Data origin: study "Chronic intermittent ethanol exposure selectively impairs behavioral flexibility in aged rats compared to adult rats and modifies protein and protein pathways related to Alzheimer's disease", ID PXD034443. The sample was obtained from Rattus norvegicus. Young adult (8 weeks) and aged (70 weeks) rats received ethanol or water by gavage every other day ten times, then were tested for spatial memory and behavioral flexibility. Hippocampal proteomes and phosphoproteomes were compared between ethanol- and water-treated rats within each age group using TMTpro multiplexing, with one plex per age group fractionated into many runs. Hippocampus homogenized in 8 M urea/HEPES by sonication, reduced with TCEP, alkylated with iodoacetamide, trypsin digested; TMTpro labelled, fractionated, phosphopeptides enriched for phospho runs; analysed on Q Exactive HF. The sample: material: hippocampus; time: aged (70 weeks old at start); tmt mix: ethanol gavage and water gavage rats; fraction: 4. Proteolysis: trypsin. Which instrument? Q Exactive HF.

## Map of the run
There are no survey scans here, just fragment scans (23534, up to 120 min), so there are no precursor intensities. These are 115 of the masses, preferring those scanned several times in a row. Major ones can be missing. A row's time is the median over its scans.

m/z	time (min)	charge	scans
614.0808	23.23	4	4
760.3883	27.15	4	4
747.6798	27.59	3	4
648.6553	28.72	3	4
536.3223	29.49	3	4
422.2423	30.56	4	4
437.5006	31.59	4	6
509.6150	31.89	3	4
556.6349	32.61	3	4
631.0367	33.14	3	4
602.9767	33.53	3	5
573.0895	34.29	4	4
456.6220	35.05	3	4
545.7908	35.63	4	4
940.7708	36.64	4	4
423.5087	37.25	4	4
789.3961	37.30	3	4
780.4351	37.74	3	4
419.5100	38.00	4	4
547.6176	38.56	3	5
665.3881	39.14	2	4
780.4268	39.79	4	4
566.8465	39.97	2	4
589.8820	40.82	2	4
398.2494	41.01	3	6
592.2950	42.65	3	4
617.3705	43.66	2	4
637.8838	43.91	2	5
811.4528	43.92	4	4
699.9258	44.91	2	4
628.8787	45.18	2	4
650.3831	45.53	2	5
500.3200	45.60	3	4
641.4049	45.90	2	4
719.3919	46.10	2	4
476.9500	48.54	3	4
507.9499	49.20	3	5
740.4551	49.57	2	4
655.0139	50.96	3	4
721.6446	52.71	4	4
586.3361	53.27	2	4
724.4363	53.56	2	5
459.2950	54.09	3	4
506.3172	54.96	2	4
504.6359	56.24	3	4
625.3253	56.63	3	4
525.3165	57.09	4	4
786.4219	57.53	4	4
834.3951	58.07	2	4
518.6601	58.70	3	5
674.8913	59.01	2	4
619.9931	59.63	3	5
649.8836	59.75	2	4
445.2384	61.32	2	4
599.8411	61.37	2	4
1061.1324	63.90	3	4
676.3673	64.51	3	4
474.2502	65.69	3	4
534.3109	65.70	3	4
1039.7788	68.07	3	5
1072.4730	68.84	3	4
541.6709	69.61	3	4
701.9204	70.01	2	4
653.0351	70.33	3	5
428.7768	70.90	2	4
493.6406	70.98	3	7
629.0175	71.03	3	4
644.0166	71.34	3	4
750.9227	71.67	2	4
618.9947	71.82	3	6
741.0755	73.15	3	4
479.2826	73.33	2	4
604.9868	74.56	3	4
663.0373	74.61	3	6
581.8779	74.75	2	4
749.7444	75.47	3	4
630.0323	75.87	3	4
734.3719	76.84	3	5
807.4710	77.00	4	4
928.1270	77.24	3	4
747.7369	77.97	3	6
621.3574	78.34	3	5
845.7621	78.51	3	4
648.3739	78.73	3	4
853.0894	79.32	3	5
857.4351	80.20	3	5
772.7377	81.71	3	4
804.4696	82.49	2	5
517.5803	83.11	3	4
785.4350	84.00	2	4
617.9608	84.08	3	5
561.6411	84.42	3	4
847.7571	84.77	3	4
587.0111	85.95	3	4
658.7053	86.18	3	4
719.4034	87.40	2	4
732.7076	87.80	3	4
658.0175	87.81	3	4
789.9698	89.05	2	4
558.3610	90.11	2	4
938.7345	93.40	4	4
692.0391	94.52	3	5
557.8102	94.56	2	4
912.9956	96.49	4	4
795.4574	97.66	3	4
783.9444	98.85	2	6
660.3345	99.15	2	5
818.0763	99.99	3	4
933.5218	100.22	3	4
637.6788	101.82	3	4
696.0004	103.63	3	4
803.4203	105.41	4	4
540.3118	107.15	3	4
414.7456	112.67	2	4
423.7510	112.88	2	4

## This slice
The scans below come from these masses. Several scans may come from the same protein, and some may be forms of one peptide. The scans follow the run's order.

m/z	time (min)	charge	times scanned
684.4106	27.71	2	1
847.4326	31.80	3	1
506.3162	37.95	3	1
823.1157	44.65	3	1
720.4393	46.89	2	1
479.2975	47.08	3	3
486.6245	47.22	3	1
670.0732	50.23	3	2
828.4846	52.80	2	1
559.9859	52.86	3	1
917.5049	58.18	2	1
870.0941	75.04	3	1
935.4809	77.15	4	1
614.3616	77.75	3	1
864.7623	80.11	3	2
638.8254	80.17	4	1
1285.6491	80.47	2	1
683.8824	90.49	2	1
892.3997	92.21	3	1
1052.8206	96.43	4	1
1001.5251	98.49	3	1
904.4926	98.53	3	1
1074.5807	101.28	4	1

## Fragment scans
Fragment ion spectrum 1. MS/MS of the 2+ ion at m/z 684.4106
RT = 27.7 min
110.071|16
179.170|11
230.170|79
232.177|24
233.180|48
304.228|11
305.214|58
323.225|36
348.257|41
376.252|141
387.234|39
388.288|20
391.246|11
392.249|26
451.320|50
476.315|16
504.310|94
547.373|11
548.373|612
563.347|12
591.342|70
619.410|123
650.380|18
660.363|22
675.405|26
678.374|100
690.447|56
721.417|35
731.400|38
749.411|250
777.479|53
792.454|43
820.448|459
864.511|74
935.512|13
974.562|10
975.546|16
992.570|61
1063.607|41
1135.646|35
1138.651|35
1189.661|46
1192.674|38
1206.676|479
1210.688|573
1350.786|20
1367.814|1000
Matched peaks:
tag ion 305.214
a1 348.257
b1 376.252
y1 451.320
a2 476.315
b2 504.310
y2 548.373
a3 563.347
b3 591.342
y3 619.410
a4 650.380
b4-H2O 660.363
precursor-H2O^2 675.405
b4 678.374
y4 690.447
a5 721.417
b5-H2O 731.400
b5 749.411
y5 777.479
a6 792.454
b6 820.448
y6 864.511
y7-H2O 974.562
y7-NH3 975.546
y7 992.570
precursor 1367.814
Proposed peptides:
1) (tmtpro)-AQSSAAPK(tmtpro) | confident

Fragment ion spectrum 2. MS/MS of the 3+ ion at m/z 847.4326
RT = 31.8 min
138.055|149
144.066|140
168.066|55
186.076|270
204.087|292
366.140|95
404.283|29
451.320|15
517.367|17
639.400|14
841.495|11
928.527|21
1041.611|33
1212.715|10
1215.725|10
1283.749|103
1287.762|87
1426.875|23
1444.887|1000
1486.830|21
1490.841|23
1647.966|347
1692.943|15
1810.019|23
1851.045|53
Matched peaks:
HexNAc fragment oxonium 138.055
HexNAc fragment oxonium 144.066
HexNAc-2H2O oxonium 168.066
HexNAc-H2O oxonium 186.076
HexNAc oxonium 204.087
HexHexNAc oxonium 366.140
b1 404.283
y1 451.320
b2 517.367
y3 639.400
y5 841.495
y6 928.527
y7 1041.611
Y0 1444.887
Y1 1647.966
Proposed peptides:
1) (tmtpro)-VLSTTSTK(tmtpro) plus O-linked sugar of composition HexNAc3Hex3 (+1095.397 Da), site not determined | probable

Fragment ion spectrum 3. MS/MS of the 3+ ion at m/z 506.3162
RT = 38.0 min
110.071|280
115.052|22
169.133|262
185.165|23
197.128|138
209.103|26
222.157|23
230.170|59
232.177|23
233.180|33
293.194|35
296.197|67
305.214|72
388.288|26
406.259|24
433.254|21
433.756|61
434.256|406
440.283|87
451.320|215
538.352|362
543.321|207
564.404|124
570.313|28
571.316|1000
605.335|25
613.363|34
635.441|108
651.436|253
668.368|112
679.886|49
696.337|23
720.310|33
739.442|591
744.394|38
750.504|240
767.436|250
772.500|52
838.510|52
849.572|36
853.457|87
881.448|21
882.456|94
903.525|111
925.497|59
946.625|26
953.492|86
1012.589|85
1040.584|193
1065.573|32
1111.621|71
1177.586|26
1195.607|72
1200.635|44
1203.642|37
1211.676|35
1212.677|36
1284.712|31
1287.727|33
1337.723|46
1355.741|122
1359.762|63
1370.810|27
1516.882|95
Matched peaks:
imm(H) 110.071
internal PV-CO 169.133
internal PV 197.128
internal PVV 296.197
tag ion 305.214
a1 406.259
internal HPVV 433.254
b5^2 433.756
b1 434.256
y1 451.320
y2 538.352
a2 543.321
b2 571.316
y3 651.436
b3 668.368
a4 739.442
y4 750.504
b4 767.436
y5 849.572
y6 946.625
Proposed peptides:
1) (tmtpro)-EHPVVISK(tmtpro) | confident

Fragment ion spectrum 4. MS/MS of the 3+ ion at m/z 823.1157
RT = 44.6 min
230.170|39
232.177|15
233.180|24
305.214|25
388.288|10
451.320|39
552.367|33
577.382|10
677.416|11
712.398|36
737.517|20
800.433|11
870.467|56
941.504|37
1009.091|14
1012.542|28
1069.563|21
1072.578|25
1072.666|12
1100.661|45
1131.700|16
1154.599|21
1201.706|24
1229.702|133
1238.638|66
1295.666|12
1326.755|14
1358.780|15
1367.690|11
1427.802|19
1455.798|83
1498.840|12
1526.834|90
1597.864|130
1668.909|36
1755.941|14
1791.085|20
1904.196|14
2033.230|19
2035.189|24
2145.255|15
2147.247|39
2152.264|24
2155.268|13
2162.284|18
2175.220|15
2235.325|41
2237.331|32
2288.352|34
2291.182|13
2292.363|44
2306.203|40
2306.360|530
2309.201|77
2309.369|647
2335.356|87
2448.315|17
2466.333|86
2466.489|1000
Matched peaks:
tag ion 305.214
y1 451.320
y2 552.367
y3 712.398
b1 737.517
y5 870.467
y6 941.504
y7 1012.542
a4 1072.666
b4 1100.661
a5 1201.706
b5 1229.702
y9 1238.638
b6 1326.755
y10 1367.690
a7 1427.802
b7 1455.798
a8 1498.840
b8 1526.834
b9 1597.864
b10 1668.909
b11 1755.941
Proposed peptides:
1) (tmtpro)-K(tmtpro)FSEEPEAAASC(cam)TK(tmtpro) | confident

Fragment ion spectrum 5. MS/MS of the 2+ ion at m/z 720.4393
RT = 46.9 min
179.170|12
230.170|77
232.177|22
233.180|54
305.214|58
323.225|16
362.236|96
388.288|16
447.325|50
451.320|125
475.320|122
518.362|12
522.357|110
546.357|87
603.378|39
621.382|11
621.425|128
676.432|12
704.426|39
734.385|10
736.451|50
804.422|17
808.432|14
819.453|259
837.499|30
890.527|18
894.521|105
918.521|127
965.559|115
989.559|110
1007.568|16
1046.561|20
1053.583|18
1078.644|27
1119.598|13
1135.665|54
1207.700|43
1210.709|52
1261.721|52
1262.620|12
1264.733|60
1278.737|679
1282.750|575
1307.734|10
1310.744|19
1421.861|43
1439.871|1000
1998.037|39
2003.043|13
Matched peaks:
tag ion 305.214
b1 362.236
a2 447.325
y1 451.320
b2 475.320
a3 518.362
b3 546.357
b4 603.378
y5 837.499
y6 894.521
y7 965.559
b8 989.559
y8 1078.644
precursor 1439.871
Proposed peptides:
1) (tmtpro)-GLAGEIGSK(tmtpro) | confident

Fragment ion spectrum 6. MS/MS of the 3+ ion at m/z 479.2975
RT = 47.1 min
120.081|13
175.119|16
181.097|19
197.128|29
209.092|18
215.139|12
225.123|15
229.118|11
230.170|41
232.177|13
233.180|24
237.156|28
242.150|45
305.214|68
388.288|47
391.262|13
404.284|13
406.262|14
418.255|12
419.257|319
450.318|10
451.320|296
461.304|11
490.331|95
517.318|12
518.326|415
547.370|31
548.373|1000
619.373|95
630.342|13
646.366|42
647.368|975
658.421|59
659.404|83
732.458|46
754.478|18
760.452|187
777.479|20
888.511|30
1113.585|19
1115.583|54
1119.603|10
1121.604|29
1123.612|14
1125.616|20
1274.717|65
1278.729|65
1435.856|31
Matched peaks:
internal VE 229.118
internal LQ 242.150
tag ion 305.214
a1 391.262
b1 419.257
y1 451.320
a2 490.331
b2 518.326
y2 548.373
a3 619.373
b3-NH3 630.342
b3 647.368
y3-H2O 658.421
y3-NH3 659.404
a4 732.458
b4 760.452
b5 888.511
Proposed peptides:
1) (tmtpro)-NVELQPK(tmtpro) | confident

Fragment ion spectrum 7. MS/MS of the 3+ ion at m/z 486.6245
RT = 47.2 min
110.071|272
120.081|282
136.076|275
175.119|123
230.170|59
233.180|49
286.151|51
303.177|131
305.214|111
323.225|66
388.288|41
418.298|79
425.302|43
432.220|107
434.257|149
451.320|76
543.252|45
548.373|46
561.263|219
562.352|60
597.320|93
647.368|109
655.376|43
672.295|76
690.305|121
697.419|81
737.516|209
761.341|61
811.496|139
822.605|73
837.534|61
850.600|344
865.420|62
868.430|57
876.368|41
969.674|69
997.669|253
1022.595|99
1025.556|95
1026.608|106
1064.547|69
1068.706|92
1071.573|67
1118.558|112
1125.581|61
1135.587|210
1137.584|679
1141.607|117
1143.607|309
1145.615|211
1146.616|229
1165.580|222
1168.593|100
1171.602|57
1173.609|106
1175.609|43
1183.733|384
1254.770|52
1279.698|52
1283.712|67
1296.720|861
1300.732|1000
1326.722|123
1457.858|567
Matched peaks: none
Proposed peptides: no peptide assigned

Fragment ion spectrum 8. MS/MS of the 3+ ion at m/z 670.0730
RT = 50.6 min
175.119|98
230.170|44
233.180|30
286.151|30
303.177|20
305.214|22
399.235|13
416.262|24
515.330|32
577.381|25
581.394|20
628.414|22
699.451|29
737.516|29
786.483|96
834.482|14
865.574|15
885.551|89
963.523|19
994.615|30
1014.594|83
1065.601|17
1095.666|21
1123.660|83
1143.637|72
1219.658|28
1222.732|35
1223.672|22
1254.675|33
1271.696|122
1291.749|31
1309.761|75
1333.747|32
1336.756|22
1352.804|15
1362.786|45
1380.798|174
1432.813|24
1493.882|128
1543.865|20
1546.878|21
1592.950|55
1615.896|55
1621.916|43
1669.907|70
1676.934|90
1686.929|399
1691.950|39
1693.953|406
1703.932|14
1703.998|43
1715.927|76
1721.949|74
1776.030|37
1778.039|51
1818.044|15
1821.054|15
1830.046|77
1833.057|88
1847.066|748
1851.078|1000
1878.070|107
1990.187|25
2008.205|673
Matched peaks:
y1 175.119
y2-NH3 286.151
y2 303.177
tag ion 305.214
y3-NH3 399.235
y3 416.262
y4 515.330
y5 628.414
y6 699.451
b1 737.516
y7 786.483
b2 865.574
y8 885.551
b3 994.615
y9 1014.594
a4 1095.666
b4 1123.660
y10 1143.637
b5 1222.732
y11-NH3 1254.675
y11 1271.696
b6-H2O 1291.749
b6 1309.761
a7 1352.804
b7-H2O 1362.786
b7 1380.798
b8 1493.882
b9 1592.950
precursor 2008.205
Proposed peptides:
1) (tmtpro)-K(tmtpro)QEEVSAIVIQR | confident

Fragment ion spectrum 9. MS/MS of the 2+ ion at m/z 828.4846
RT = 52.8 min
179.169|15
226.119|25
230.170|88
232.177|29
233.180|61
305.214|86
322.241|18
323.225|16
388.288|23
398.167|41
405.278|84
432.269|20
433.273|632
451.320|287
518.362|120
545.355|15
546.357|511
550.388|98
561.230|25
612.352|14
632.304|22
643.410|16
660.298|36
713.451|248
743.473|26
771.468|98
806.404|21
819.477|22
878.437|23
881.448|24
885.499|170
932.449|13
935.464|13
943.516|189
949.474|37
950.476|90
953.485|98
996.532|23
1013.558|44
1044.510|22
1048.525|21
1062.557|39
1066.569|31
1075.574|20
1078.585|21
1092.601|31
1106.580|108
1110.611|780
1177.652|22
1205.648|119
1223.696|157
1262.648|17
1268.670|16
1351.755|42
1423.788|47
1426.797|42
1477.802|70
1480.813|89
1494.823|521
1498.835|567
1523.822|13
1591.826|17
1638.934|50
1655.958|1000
Matched peaks:
internal PQ 226.119
tag ion 305.214
internal PQGD 398.167
a1 405.278
b1 433.273
y1 451.320
a2 518.362
b2 546.357
y2 550.388
internal PQGDY 561.230
y8^2 612.352
b3 643.410
internal PQGDYV 660.298
y3 713.451
a4 743.473
b4 771.468
precursor-H2O^2 819.477
y5 885.499
b6 943.516
y6-NH3 996.532
y6 1013.558
a7 1078.585
y7-H2O 1092.601
b7 1106.580
y7 1110.611
a8 1177.652
b8 1205.648
y8 1223.696
precursor 1655.958
Proposed peptides:
1) (tmtpro)-QLPQGDYVK(tmtpro) | confident

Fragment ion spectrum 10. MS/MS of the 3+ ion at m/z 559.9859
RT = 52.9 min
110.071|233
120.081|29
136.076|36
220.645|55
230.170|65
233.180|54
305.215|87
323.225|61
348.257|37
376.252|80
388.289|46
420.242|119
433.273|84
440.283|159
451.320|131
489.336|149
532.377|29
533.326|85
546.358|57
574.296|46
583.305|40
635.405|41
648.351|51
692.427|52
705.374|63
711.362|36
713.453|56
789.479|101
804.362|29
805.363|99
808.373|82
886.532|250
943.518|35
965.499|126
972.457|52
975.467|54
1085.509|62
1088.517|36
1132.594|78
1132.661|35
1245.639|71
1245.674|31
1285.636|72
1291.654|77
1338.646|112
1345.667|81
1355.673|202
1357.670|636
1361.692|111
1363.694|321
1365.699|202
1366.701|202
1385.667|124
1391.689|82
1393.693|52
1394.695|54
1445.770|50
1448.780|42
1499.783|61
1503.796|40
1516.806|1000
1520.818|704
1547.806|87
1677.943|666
Matched peaks:
imm(Y) 136.076
tag ion 305.215
b1 433.273
y1 451.320
y2-H2O 532.377
b2 546.358
y3 713.453
b6 965.499
y7 1132.594
y8 1245.674
precursor 1677.943
Proposed peptides:
1) (tmtpro)-QLPQGDYVK(tmtpro) with a sodium ion in place of a proton (+21.982 Da); the site is not settled | possible

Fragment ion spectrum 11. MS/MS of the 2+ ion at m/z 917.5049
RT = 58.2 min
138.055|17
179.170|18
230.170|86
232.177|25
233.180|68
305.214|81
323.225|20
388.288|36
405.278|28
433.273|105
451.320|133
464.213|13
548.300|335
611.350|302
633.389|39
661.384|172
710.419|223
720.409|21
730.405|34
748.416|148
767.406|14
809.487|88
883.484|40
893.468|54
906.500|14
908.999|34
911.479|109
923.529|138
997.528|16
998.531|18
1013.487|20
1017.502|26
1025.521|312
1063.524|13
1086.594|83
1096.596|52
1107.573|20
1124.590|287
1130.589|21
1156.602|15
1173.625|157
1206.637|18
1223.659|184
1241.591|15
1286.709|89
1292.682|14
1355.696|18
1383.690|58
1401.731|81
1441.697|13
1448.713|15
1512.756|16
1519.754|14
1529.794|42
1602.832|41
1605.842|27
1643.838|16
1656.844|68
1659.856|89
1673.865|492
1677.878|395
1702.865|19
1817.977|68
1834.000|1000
Matched peaks:
tag ion 305.214
a1 405.278
b1 433.273
y1 451.320
internal SYNV 464.213
b2 548.300
y2 611.350
a3 633.389
b3 661.384
y3 710.419
b4-H2O 730.405
b4 748.416
y4 809.487
a5 883.484
b5-H2O 893.468
y5-NH3 906.500
precursor-NH3^2 908.999
b5 911.479
y5 923.529
a6 997.528
a6 isotope 998.531
b6 1025.521
y6 1086.594
a7 1096.596
b7-NH3 1107.573
b7 1124.590
y7-NH3 1156.602
y7 1173.625
b8-NH3 1206.637
b8 1223.659
y8 1286.709
a9 1355.696
b9 1383.690
y9 1401.731
precursor 1834.000
Proposed peptides:
1) (tmtpro)-QDISYNVVC(cam)K(tmtpro) | confident

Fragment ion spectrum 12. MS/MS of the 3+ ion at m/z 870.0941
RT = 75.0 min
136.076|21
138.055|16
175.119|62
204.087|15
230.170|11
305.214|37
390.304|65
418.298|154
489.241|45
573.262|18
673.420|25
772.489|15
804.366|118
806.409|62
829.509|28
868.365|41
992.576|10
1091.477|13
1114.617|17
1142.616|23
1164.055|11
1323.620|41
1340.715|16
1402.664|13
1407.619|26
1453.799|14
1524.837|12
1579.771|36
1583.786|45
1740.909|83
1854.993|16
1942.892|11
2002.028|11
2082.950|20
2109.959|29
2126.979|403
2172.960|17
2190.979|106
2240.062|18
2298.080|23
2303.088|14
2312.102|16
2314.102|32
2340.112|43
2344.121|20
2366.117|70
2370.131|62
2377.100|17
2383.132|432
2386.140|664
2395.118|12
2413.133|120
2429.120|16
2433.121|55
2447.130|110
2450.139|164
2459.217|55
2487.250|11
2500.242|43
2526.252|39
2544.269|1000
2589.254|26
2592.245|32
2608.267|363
Matched peaks: none
Proposed peptides: unknown

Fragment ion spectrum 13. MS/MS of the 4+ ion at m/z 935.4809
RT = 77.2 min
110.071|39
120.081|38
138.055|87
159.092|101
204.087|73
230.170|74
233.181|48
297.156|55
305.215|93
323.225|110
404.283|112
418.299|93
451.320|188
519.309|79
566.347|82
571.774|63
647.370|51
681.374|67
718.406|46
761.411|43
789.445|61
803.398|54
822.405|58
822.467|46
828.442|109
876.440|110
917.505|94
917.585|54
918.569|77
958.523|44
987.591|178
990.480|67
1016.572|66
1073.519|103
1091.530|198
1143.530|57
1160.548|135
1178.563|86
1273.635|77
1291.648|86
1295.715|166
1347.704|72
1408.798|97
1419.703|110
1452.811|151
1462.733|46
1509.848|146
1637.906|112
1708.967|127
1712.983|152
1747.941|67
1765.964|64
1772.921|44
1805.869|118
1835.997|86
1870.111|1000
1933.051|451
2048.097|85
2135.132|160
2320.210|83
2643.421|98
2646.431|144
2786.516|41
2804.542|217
Matched peaks: none
Proposed peptides: unassigned

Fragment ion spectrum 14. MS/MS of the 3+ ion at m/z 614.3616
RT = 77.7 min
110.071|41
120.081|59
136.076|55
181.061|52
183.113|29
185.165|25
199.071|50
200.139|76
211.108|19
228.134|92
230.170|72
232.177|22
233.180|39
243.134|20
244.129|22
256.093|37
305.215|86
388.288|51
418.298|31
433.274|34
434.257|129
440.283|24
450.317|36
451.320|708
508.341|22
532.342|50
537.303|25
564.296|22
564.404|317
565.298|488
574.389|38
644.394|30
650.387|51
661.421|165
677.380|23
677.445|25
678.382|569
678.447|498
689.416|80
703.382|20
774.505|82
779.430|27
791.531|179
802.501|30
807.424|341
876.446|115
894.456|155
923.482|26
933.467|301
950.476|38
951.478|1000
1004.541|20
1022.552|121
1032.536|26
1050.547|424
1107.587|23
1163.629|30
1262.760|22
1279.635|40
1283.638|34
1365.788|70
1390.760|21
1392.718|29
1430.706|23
Matched peaks:
internal IN-CO 200.139
internal IN 228.134
internal IE 243.134
internal SGV 244.129
tag ion 305.215
b1 434.257
internal VINL 440.283
y1 451.320
a2 537.303
y2 564.404
b2 565.298
a3 650.387
y3-NH3 661.421
b3 678.382
y3 678.447
y4-NH3 774.505
a4 779.430
y4 791.531
b4 807.424
b5-H2O 876.446
b5 894.456
a6 923.482
b6-H2O 933.467
b6 951.478
a7 1022.552
b7-H2O 1032.536
b7 1050.547
b8 1163.629
b10 1390.760
Proposed peptides:
1) (tmtpro)-EMIESGVINLK(tmtpro) | confident

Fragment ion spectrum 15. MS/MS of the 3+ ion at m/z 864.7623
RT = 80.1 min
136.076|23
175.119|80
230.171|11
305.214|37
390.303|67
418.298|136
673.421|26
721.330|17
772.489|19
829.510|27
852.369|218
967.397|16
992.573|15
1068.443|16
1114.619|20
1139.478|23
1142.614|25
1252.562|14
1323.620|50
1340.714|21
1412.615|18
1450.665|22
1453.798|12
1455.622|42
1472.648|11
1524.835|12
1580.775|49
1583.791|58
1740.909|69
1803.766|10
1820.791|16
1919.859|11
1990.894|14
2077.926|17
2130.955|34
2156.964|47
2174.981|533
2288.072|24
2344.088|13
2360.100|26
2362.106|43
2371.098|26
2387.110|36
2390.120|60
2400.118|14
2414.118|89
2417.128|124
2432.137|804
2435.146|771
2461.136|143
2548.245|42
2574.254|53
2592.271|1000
Matched peaks: none
Proposed peptides: none found

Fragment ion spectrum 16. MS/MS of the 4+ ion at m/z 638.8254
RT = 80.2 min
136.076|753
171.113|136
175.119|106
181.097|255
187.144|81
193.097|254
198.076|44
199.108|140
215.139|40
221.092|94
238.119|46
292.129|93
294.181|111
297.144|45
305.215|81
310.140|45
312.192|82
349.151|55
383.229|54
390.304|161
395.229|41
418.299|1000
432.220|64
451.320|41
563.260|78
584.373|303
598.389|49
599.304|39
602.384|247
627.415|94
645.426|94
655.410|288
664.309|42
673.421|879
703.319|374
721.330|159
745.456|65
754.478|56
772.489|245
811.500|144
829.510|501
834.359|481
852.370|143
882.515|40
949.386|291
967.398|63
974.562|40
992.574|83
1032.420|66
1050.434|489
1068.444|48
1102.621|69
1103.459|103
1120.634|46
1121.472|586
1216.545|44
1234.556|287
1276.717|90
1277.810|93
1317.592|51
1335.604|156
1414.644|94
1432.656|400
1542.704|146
Matched peaks: none
Proposed peptides: none found

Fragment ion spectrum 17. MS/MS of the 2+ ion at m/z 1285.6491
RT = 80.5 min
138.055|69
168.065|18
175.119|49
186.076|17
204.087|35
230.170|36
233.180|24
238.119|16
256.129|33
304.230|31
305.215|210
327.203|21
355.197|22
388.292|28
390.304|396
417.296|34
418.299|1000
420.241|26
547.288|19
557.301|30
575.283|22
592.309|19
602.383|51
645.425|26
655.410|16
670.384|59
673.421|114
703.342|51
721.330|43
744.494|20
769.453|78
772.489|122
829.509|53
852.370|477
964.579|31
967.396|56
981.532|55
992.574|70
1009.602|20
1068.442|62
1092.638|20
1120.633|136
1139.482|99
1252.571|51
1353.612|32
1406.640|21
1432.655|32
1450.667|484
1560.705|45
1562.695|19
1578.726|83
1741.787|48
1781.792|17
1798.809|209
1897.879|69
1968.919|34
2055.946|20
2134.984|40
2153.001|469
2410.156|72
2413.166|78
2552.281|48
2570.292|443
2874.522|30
Matched peaks:
y1 175.119
internal PSA-H2O 238.119
internal PSA 256.129
tag ion 305.215
internal PSAV 355.197
a1 390.304
b1 418.299
internal PSAVGY 575.283
b3 602.383
a4 645.425
b4-H2O 655.410
b4 673.421
y6 721.330
a5 744.494
b5 772.489
b6 829.509
y7 852.370
a7 964.579
y8 967.396
b7 992.574
y9 1068.442
a8 1092.638
b8 1120.633
y10 1139.482
y11 1252.571
y12 1353.612
y13-H2O 1432.655
y13 1450.667
y14-H2O 1560.705
y14 1578.726
y15 1741.787
y16-NH3 1781.792
y16 1798.809
y17 1897.879
y18 1968.919
y19 2055.946
y20-H2O 2134.984
y20 2153.001
precursor 2570.292
Proposed peptides:
1) (tmtpro)-IPSAVGYQPTLATDMGTMQER | confident

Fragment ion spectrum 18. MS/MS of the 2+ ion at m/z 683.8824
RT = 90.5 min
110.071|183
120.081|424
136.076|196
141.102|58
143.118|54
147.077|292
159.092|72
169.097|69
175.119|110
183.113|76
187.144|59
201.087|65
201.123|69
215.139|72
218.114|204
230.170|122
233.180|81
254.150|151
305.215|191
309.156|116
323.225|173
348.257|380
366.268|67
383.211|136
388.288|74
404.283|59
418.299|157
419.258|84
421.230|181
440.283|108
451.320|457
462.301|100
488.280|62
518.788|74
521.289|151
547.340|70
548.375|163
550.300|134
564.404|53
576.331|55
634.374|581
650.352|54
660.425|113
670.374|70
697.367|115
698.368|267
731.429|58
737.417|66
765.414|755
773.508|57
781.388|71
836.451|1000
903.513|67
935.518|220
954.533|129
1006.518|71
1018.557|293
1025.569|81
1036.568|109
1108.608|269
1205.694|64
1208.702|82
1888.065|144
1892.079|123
Matched peaks:
y1 147.077
y2-NH3 201.087
y2 218.114
tag ion 305.215
b2 521.289
b3 634.374
a4 737.417
b4 765.414
b5 836.451
b6 935.518
b7-H2O 1018.557
b7 1036.568
Proposed peptides:
1) (tmtpro)-TDLMAVTLAQ | confident

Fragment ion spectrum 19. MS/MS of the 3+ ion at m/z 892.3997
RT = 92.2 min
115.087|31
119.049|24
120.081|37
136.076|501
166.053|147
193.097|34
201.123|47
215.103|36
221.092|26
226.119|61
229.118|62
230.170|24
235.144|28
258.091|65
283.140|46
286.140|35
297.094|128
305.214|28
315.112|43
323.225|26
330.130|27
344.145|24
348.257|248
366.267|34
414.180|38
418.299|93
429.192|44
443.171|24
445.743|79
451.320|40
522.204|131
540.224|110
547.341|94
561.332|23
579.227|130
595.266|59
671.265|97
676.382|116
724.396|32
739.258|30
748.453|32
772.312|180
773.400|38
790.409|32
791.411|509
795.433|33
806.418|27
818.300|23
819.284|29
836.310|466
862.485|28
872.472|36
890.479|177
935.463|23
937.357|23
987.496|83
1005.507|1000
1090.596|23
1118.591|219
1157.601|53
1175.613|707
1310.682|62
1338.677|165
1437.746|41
Matched peaks:
imm(Y) 136.076
y1 166.053
internal GY-CO 193.097
internal DL-CO 201.123
internal DV 215.103
internal GY 221.092
internal PQ 226.119
internal DL 229.118
internal PC(cam) 258.091
internal GPQ 283.140
internal DLG 286.140
y2 297.094
tag ion 305.214
internal PC(cam)G 315.112
internal DVD 330.130
internal EDV 344.145
internal GPQM 414.180
b1 418.299
internal C(cam)GPQ 443.171
y4 522.204
internal PC(cam)GPQ 540.224
b2 547.341
y5 579.227
internal PC(cam)GPQM 671.265
b3 676.382
y6 739.258
y7-CH4SO 772.312
b4-H2O 773.400
b4 791.411
y7-NH3 819.284
y7 836.310
a5 862.485
b5-H2O 872.472
b5 890.479
y8 937.357
b6-H2O 987.496
b6 1005.507
a7 1090.596
b7 1118.591
b8-H2O 1157.601
b8 1175.613
a9 1310.682
b9 1338.677
b10 1437.746
Proposed peptides:
1) (tmtpro)-LEEDVDLGYVEDGTPC(cam)GPQMM(ox) | confident

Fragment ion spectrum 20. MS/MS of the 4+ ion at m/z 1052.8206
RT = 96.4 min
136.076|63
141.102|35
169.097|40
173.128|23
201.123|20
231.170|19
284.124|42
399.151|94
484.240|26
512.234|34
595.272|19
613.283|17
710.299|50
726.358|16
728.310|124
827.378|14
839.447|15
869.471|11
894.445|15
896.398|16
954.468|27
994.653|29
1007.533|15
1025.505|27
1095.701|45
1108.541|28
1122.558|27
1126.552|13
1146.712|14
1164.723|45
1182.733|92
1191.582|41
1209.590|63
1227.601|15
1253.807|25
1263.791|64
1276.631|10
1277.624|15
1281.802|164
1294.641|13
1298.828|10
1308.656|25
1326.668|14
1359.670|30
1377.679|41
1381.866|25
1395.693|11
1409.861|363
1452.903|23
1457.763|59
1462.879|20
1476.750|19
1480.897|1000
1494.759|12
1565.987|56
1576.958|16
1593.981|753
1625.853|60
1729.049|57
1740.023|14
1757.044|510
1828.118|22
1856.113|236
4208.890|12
Matched peaks:
imm(Y) 136.076
internal PA-CO 141.102
internal PA 169.097
internal SI-CO 173.128
internal SI 201.123
y2 231.170
internal PAD 284.124
internal PADD 399.151
internal PADDL 512.234
internal PADDLT 613.283
y8 869.471
b4 994.653
b5 1095.701
b6-H2O 1164.723
b6 1182.733
a7 1253.807
b7-H2O 1263.791
b7 1281.802
a8 1381.866
b8 1409.861
a9 1452.903
y14 1457.763
b9-H2O 1462.879
b9 1480.897
a10 1565.987
b10-NH3 1576.958
b10 1593.981
y16 1625.853
a11 1729.049
b11-NH3 1740.023
b11 1757.044
a12 1828.118
b12 1856.113
Proposed peptides:
1) (tmtpro)-K(tmtpro)GSITSVQAIYVPADDLTDPAPATTFAHLDATTVL | probable

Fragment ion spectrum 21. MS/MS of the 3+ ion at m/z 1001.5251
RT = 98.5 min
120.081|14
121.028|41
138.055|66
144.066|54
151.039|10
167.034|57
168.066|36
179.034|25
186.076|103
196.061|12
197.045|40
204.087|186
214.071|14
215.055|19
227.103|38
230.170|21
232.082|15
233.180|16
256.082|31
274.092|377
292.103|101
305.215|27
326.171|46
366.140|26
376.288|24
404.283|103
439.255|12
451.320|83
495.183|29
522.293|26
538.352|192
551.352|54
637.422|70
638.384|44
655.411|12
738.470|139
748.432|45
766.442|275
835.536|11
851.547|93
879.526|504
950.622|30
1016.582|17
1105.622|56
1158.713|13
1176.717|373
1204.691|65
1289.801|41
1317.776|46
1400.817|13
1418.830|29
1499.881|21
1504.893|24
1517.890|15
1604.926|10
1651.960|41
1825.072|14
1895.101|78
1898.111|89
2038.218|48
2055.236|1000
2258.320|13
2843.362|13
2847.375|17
Matched peaks:
imm(F) 120.081
HexNAc fragment oxonium 138.055
HexNAc fragment oxonium 144.066
HexNAc-2H2O oxonium 168.066
HexNAc-H2O oxonium 186.076
HexNAc oxonium 204.087
internal PE 227.103
NeuAc-H2O oxonium 274.092
NeuAc oxonium 292.103
tag ion 305.215
internal PEV 326.171
HexHexNAc oxonium 366.140
a1 376.288
b1 404.283
internal IPEV 439.255
y1 451.320
y2 538.352
b2 551.352
y3 637.422
b3 638.384
y4 738.470
b4-H2O 748.432
b4 766.442
y5 851.547
b5 879.526
y6 950.622
b7 1105.622
y8-H2O 1158.713
y8 1176.717
b8 1204.691
y9 1289.801
b9 1317.776
b10-H2O 1400.817
b10 1418.830
b11-H2O 1499.881
y11 1504.893
b11 1517.890
b12 1604.926
y12 1651.960
Y0 2055.236
Y1 2258.320
Proposed peptides:
1) (tmtpro)-VFSQIPEVITVSK(tmtpro) + O-linked sugar of composition HexNAc1Hex1NeuAc2 (+947.323 Da) (site open) | probable

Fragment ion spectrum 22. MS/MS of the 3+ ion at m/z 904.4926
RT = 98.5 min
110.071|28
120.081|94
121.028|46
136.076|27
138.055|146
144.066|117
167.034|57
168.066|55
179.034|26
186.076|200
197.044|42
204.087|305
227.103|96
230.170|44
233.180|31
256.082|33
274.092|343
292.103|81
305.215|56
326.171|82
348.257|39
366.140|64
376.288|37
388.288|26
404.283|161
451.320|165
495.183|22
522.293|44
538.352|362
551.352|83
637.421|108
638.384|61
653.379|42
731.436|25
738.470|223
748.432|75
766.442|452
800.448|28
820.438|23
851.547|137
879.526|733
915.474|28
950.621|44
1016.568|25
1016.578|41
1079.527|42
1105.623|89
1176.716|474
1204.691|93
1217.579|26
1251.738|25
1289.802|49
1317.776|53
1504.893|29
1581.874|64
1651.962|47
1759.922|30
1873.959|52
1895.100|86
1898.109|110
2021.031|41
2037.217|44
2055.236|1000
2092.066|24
Matched peaks:
imm(F) 120.081
HexNAc fragment oxonium 138.055
HexNAc fragment oxonium 144.066
HexNAc-2H2O oxonium 168.066
HexNAc-H2O oxonium 186.076
HexNAc oxonium 204.087
internal PE 227.103
NeuAc-H2O oxonium 274.092
NeuAc oxonium 292.103
tag ion 305.215
internal PEV 326.171
HexHexNAc oxonium 366.140
a1 376.288
b1 404.283
y1 451.320
y2 538.352
b2 551.352
y3 637.421
b3 638.384
y4 738.470
b4-H2O 748.432
b4 766.442
y5 851.547
b5 879.526
y6 950.621
b7 1105.623
y8 1176.716
b8 1204.691
y9 1289.802
b9 1317.776
y11 1504.893
y12 1651.962
Y0 2055.236
Proposed peptides:
1) (tmtpro)-VFSQIPEVITVSK(tmtpro) with O-linked sugar of composition HexNAc1Hex1NeuAc1 (+656.228 Da) (unlocalised) | probable

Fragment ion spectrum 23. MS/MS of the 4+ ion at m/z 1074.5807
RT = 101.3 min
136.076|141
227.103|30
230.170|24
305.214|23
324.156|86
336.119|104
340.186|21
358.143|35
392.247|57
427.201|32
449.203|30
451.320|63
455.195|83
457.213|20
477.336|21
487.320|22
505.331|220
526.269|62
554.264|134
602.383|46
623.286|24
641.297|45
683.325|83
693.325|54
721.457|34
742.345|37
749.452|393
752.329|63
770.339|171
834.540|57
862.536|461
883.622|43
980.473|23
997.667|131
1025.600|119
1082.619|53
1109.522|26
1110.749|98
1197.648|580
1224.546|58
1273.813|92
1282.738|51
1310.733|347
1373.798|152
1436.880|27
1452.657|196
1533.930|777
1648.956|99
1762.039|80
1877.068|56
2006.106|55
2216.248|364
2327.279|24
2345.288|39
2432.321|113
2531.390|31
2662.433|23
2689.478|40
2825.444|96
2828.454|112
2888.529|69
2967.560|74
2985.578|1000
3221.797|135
Matched peaks:
imm(Y) 136.076
internal PE 227.103
tag ion 305.214
internal PPE 324.156
internal YGD 336.119
internal EPL 340.186
internal PEM 358.143
b1 392.247
internal IYGD 449.203
y1 451.320
internal PPEM 455.195
internal PEMV 457.213
a2 477.336
b2-H2O 487.320
b2 505.331
internal YYIN 554.264
b3 602.383
internal PPEMVS 641.297
internal PLEDLD 683.325
internal PFIYGD 693.325
a4 721.457
b4 749.452
a5 834.540
b5 862.536
y2 883.622
y3 997.667
b6 1025.600
b7 1082.619
y4 1110.749
b8 1197.648
y5 1273.813
a9 1282.738
b9 1310.733
y6 1436.880
y7 1533.930
y8 1648.956
y9 1762.039
y10 1877.068
y11 2006.106
y13 2216.248
y14-H2O 2327.279
y14 2345.288
y15 2432.321
y16 2531.390
y17 2662.433
y19 2888.529
y20-H2O 2967.560
y20 2985.578
Proposed peptides:
1) (tmtpro)-SLPFIYGDIPPEMVSEPLEDLDPYYINK(tmtpro)K(tmtpro) | confident

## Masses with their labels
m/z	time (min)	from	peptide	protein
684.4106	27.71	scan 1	(tmtpro)-AQSSAAPK(tmtpro)	Atp5f1b
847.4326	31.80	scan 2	(tmtpro)-VLSTTSTK(tmtpro) plus O-linked sugar of composition HexNAc3Hex3 (+1095.397 Da), site not determined	Vcan
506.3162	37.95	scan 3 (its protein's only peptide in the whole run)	(tmtpro)-EHPVVISK(tmtpro)	Cad (rests on one peptide)
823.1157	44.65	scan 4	(tmtpro)-K(tmtpro)FSEEPEAAASC(cam)TK(tmtpro)	Nop56
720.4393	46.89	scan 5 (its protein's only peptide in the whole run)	(tmtpro)-GLAGEIGSK(tmtpro)	Col6a2 (rests on one peptide)
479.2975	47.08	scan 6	(tmtpro)-NVELQPK(tmtpro)	Scn2a (or a close relative)
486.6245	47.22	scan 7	unlabelled	-
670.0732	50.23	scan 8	(tmtpro)-K(tmtpro)QEEVSAIVIQR	Scn2a
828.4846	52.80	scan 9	(tmtpro)-QLPQGDYVK(tmtpro)	Adam22
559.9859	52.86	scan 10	(tmtpro)-QLPQGDYVK(tmtpro) and a sodium ion in place of a proton (+21.982 Da), position not fixed by the fragments (only a guess)	Adam22, if the peptide is right
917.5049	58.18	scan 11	(tmtpro)-QDISYNVVC(cam)K(tmtpro)	Epha4
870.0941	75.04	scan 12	unlabelled	-
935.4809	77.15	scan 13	unlabelled	-
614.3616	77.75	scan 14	(tmtpro)-EMIESGVINLK(tmtpro)	Atp5f1b
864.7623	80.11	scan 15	unlabelled	-
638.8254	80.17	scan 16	unlabelled	-
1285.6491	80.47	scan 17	(tmtpro)-IPSAVGYQPTLATDMGTMQER	Atp5f1b
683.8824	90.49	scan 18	(tmtpro)-TDLMAVTLAQ	Adam22
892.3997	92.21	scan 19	(tmtpro)-LEEDVDLGYVEDGTPC(cam)GPQMM(ox)	Adam22
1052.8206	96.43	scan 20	(tmtpro)-K(tmtpro)GSITSVQAIYVPADDLTDPAPATTFAHLDATTVL	Atp5f1b
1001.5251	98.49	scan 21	(tmtpro)-VFSQIPEVITVSK(tmtpro) plus O-linked sugar of composition HexNAc1Hex1NeuAc2 (+947.323 Da), site not determined	Vcan
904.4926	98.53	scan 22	(tmtpro)-VFSQIPEVITVSK(tmtpro) with O-linked sugar of composition HexNAc1Hex1NeuAc1 (+656.228 Da) (unlocalised)	Vcan
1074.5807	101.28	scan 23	(tmtpro)-SLPFIYGDIPPEMVSEPLEDLDPYYINK(tmtpro)K(tmtpro)	Scn2a

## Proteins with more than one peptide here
- Scans 1, 14, 17 and 20: 4 peptides of ATP synthase F(1) complex catalytic subunit beta, mitochondrial (Atp5f1b, P10719). These scans cover residues 48-55, 249-259, 325-345 and 351-385 of its 529 residues.
- Scans 2, 21 and 22: 2 peptides of Versican core protein (Vcan, D4A8Y6). These scans cover residues 577-589 and 902-909 of its 3357 residues.
- Scans 6, 8 and 23: 3 peptides of Sodium channel protein type 2 subunit alpha (Scn2a, P04775). These scans cover residues 61-89, 1436-1442 and 1903-1914 of its 2005 residues. 1 of the peptides could also come from a close relative.
- Scans 9, 18 and 19: 3 peptides of ADAM metallopeptidase domain 22 (Adam22, A0A8I5Y6E8). These scans cover residues 360-369, 639-659 and 765-773 of its 967 residues. Scan 10 may belong here too.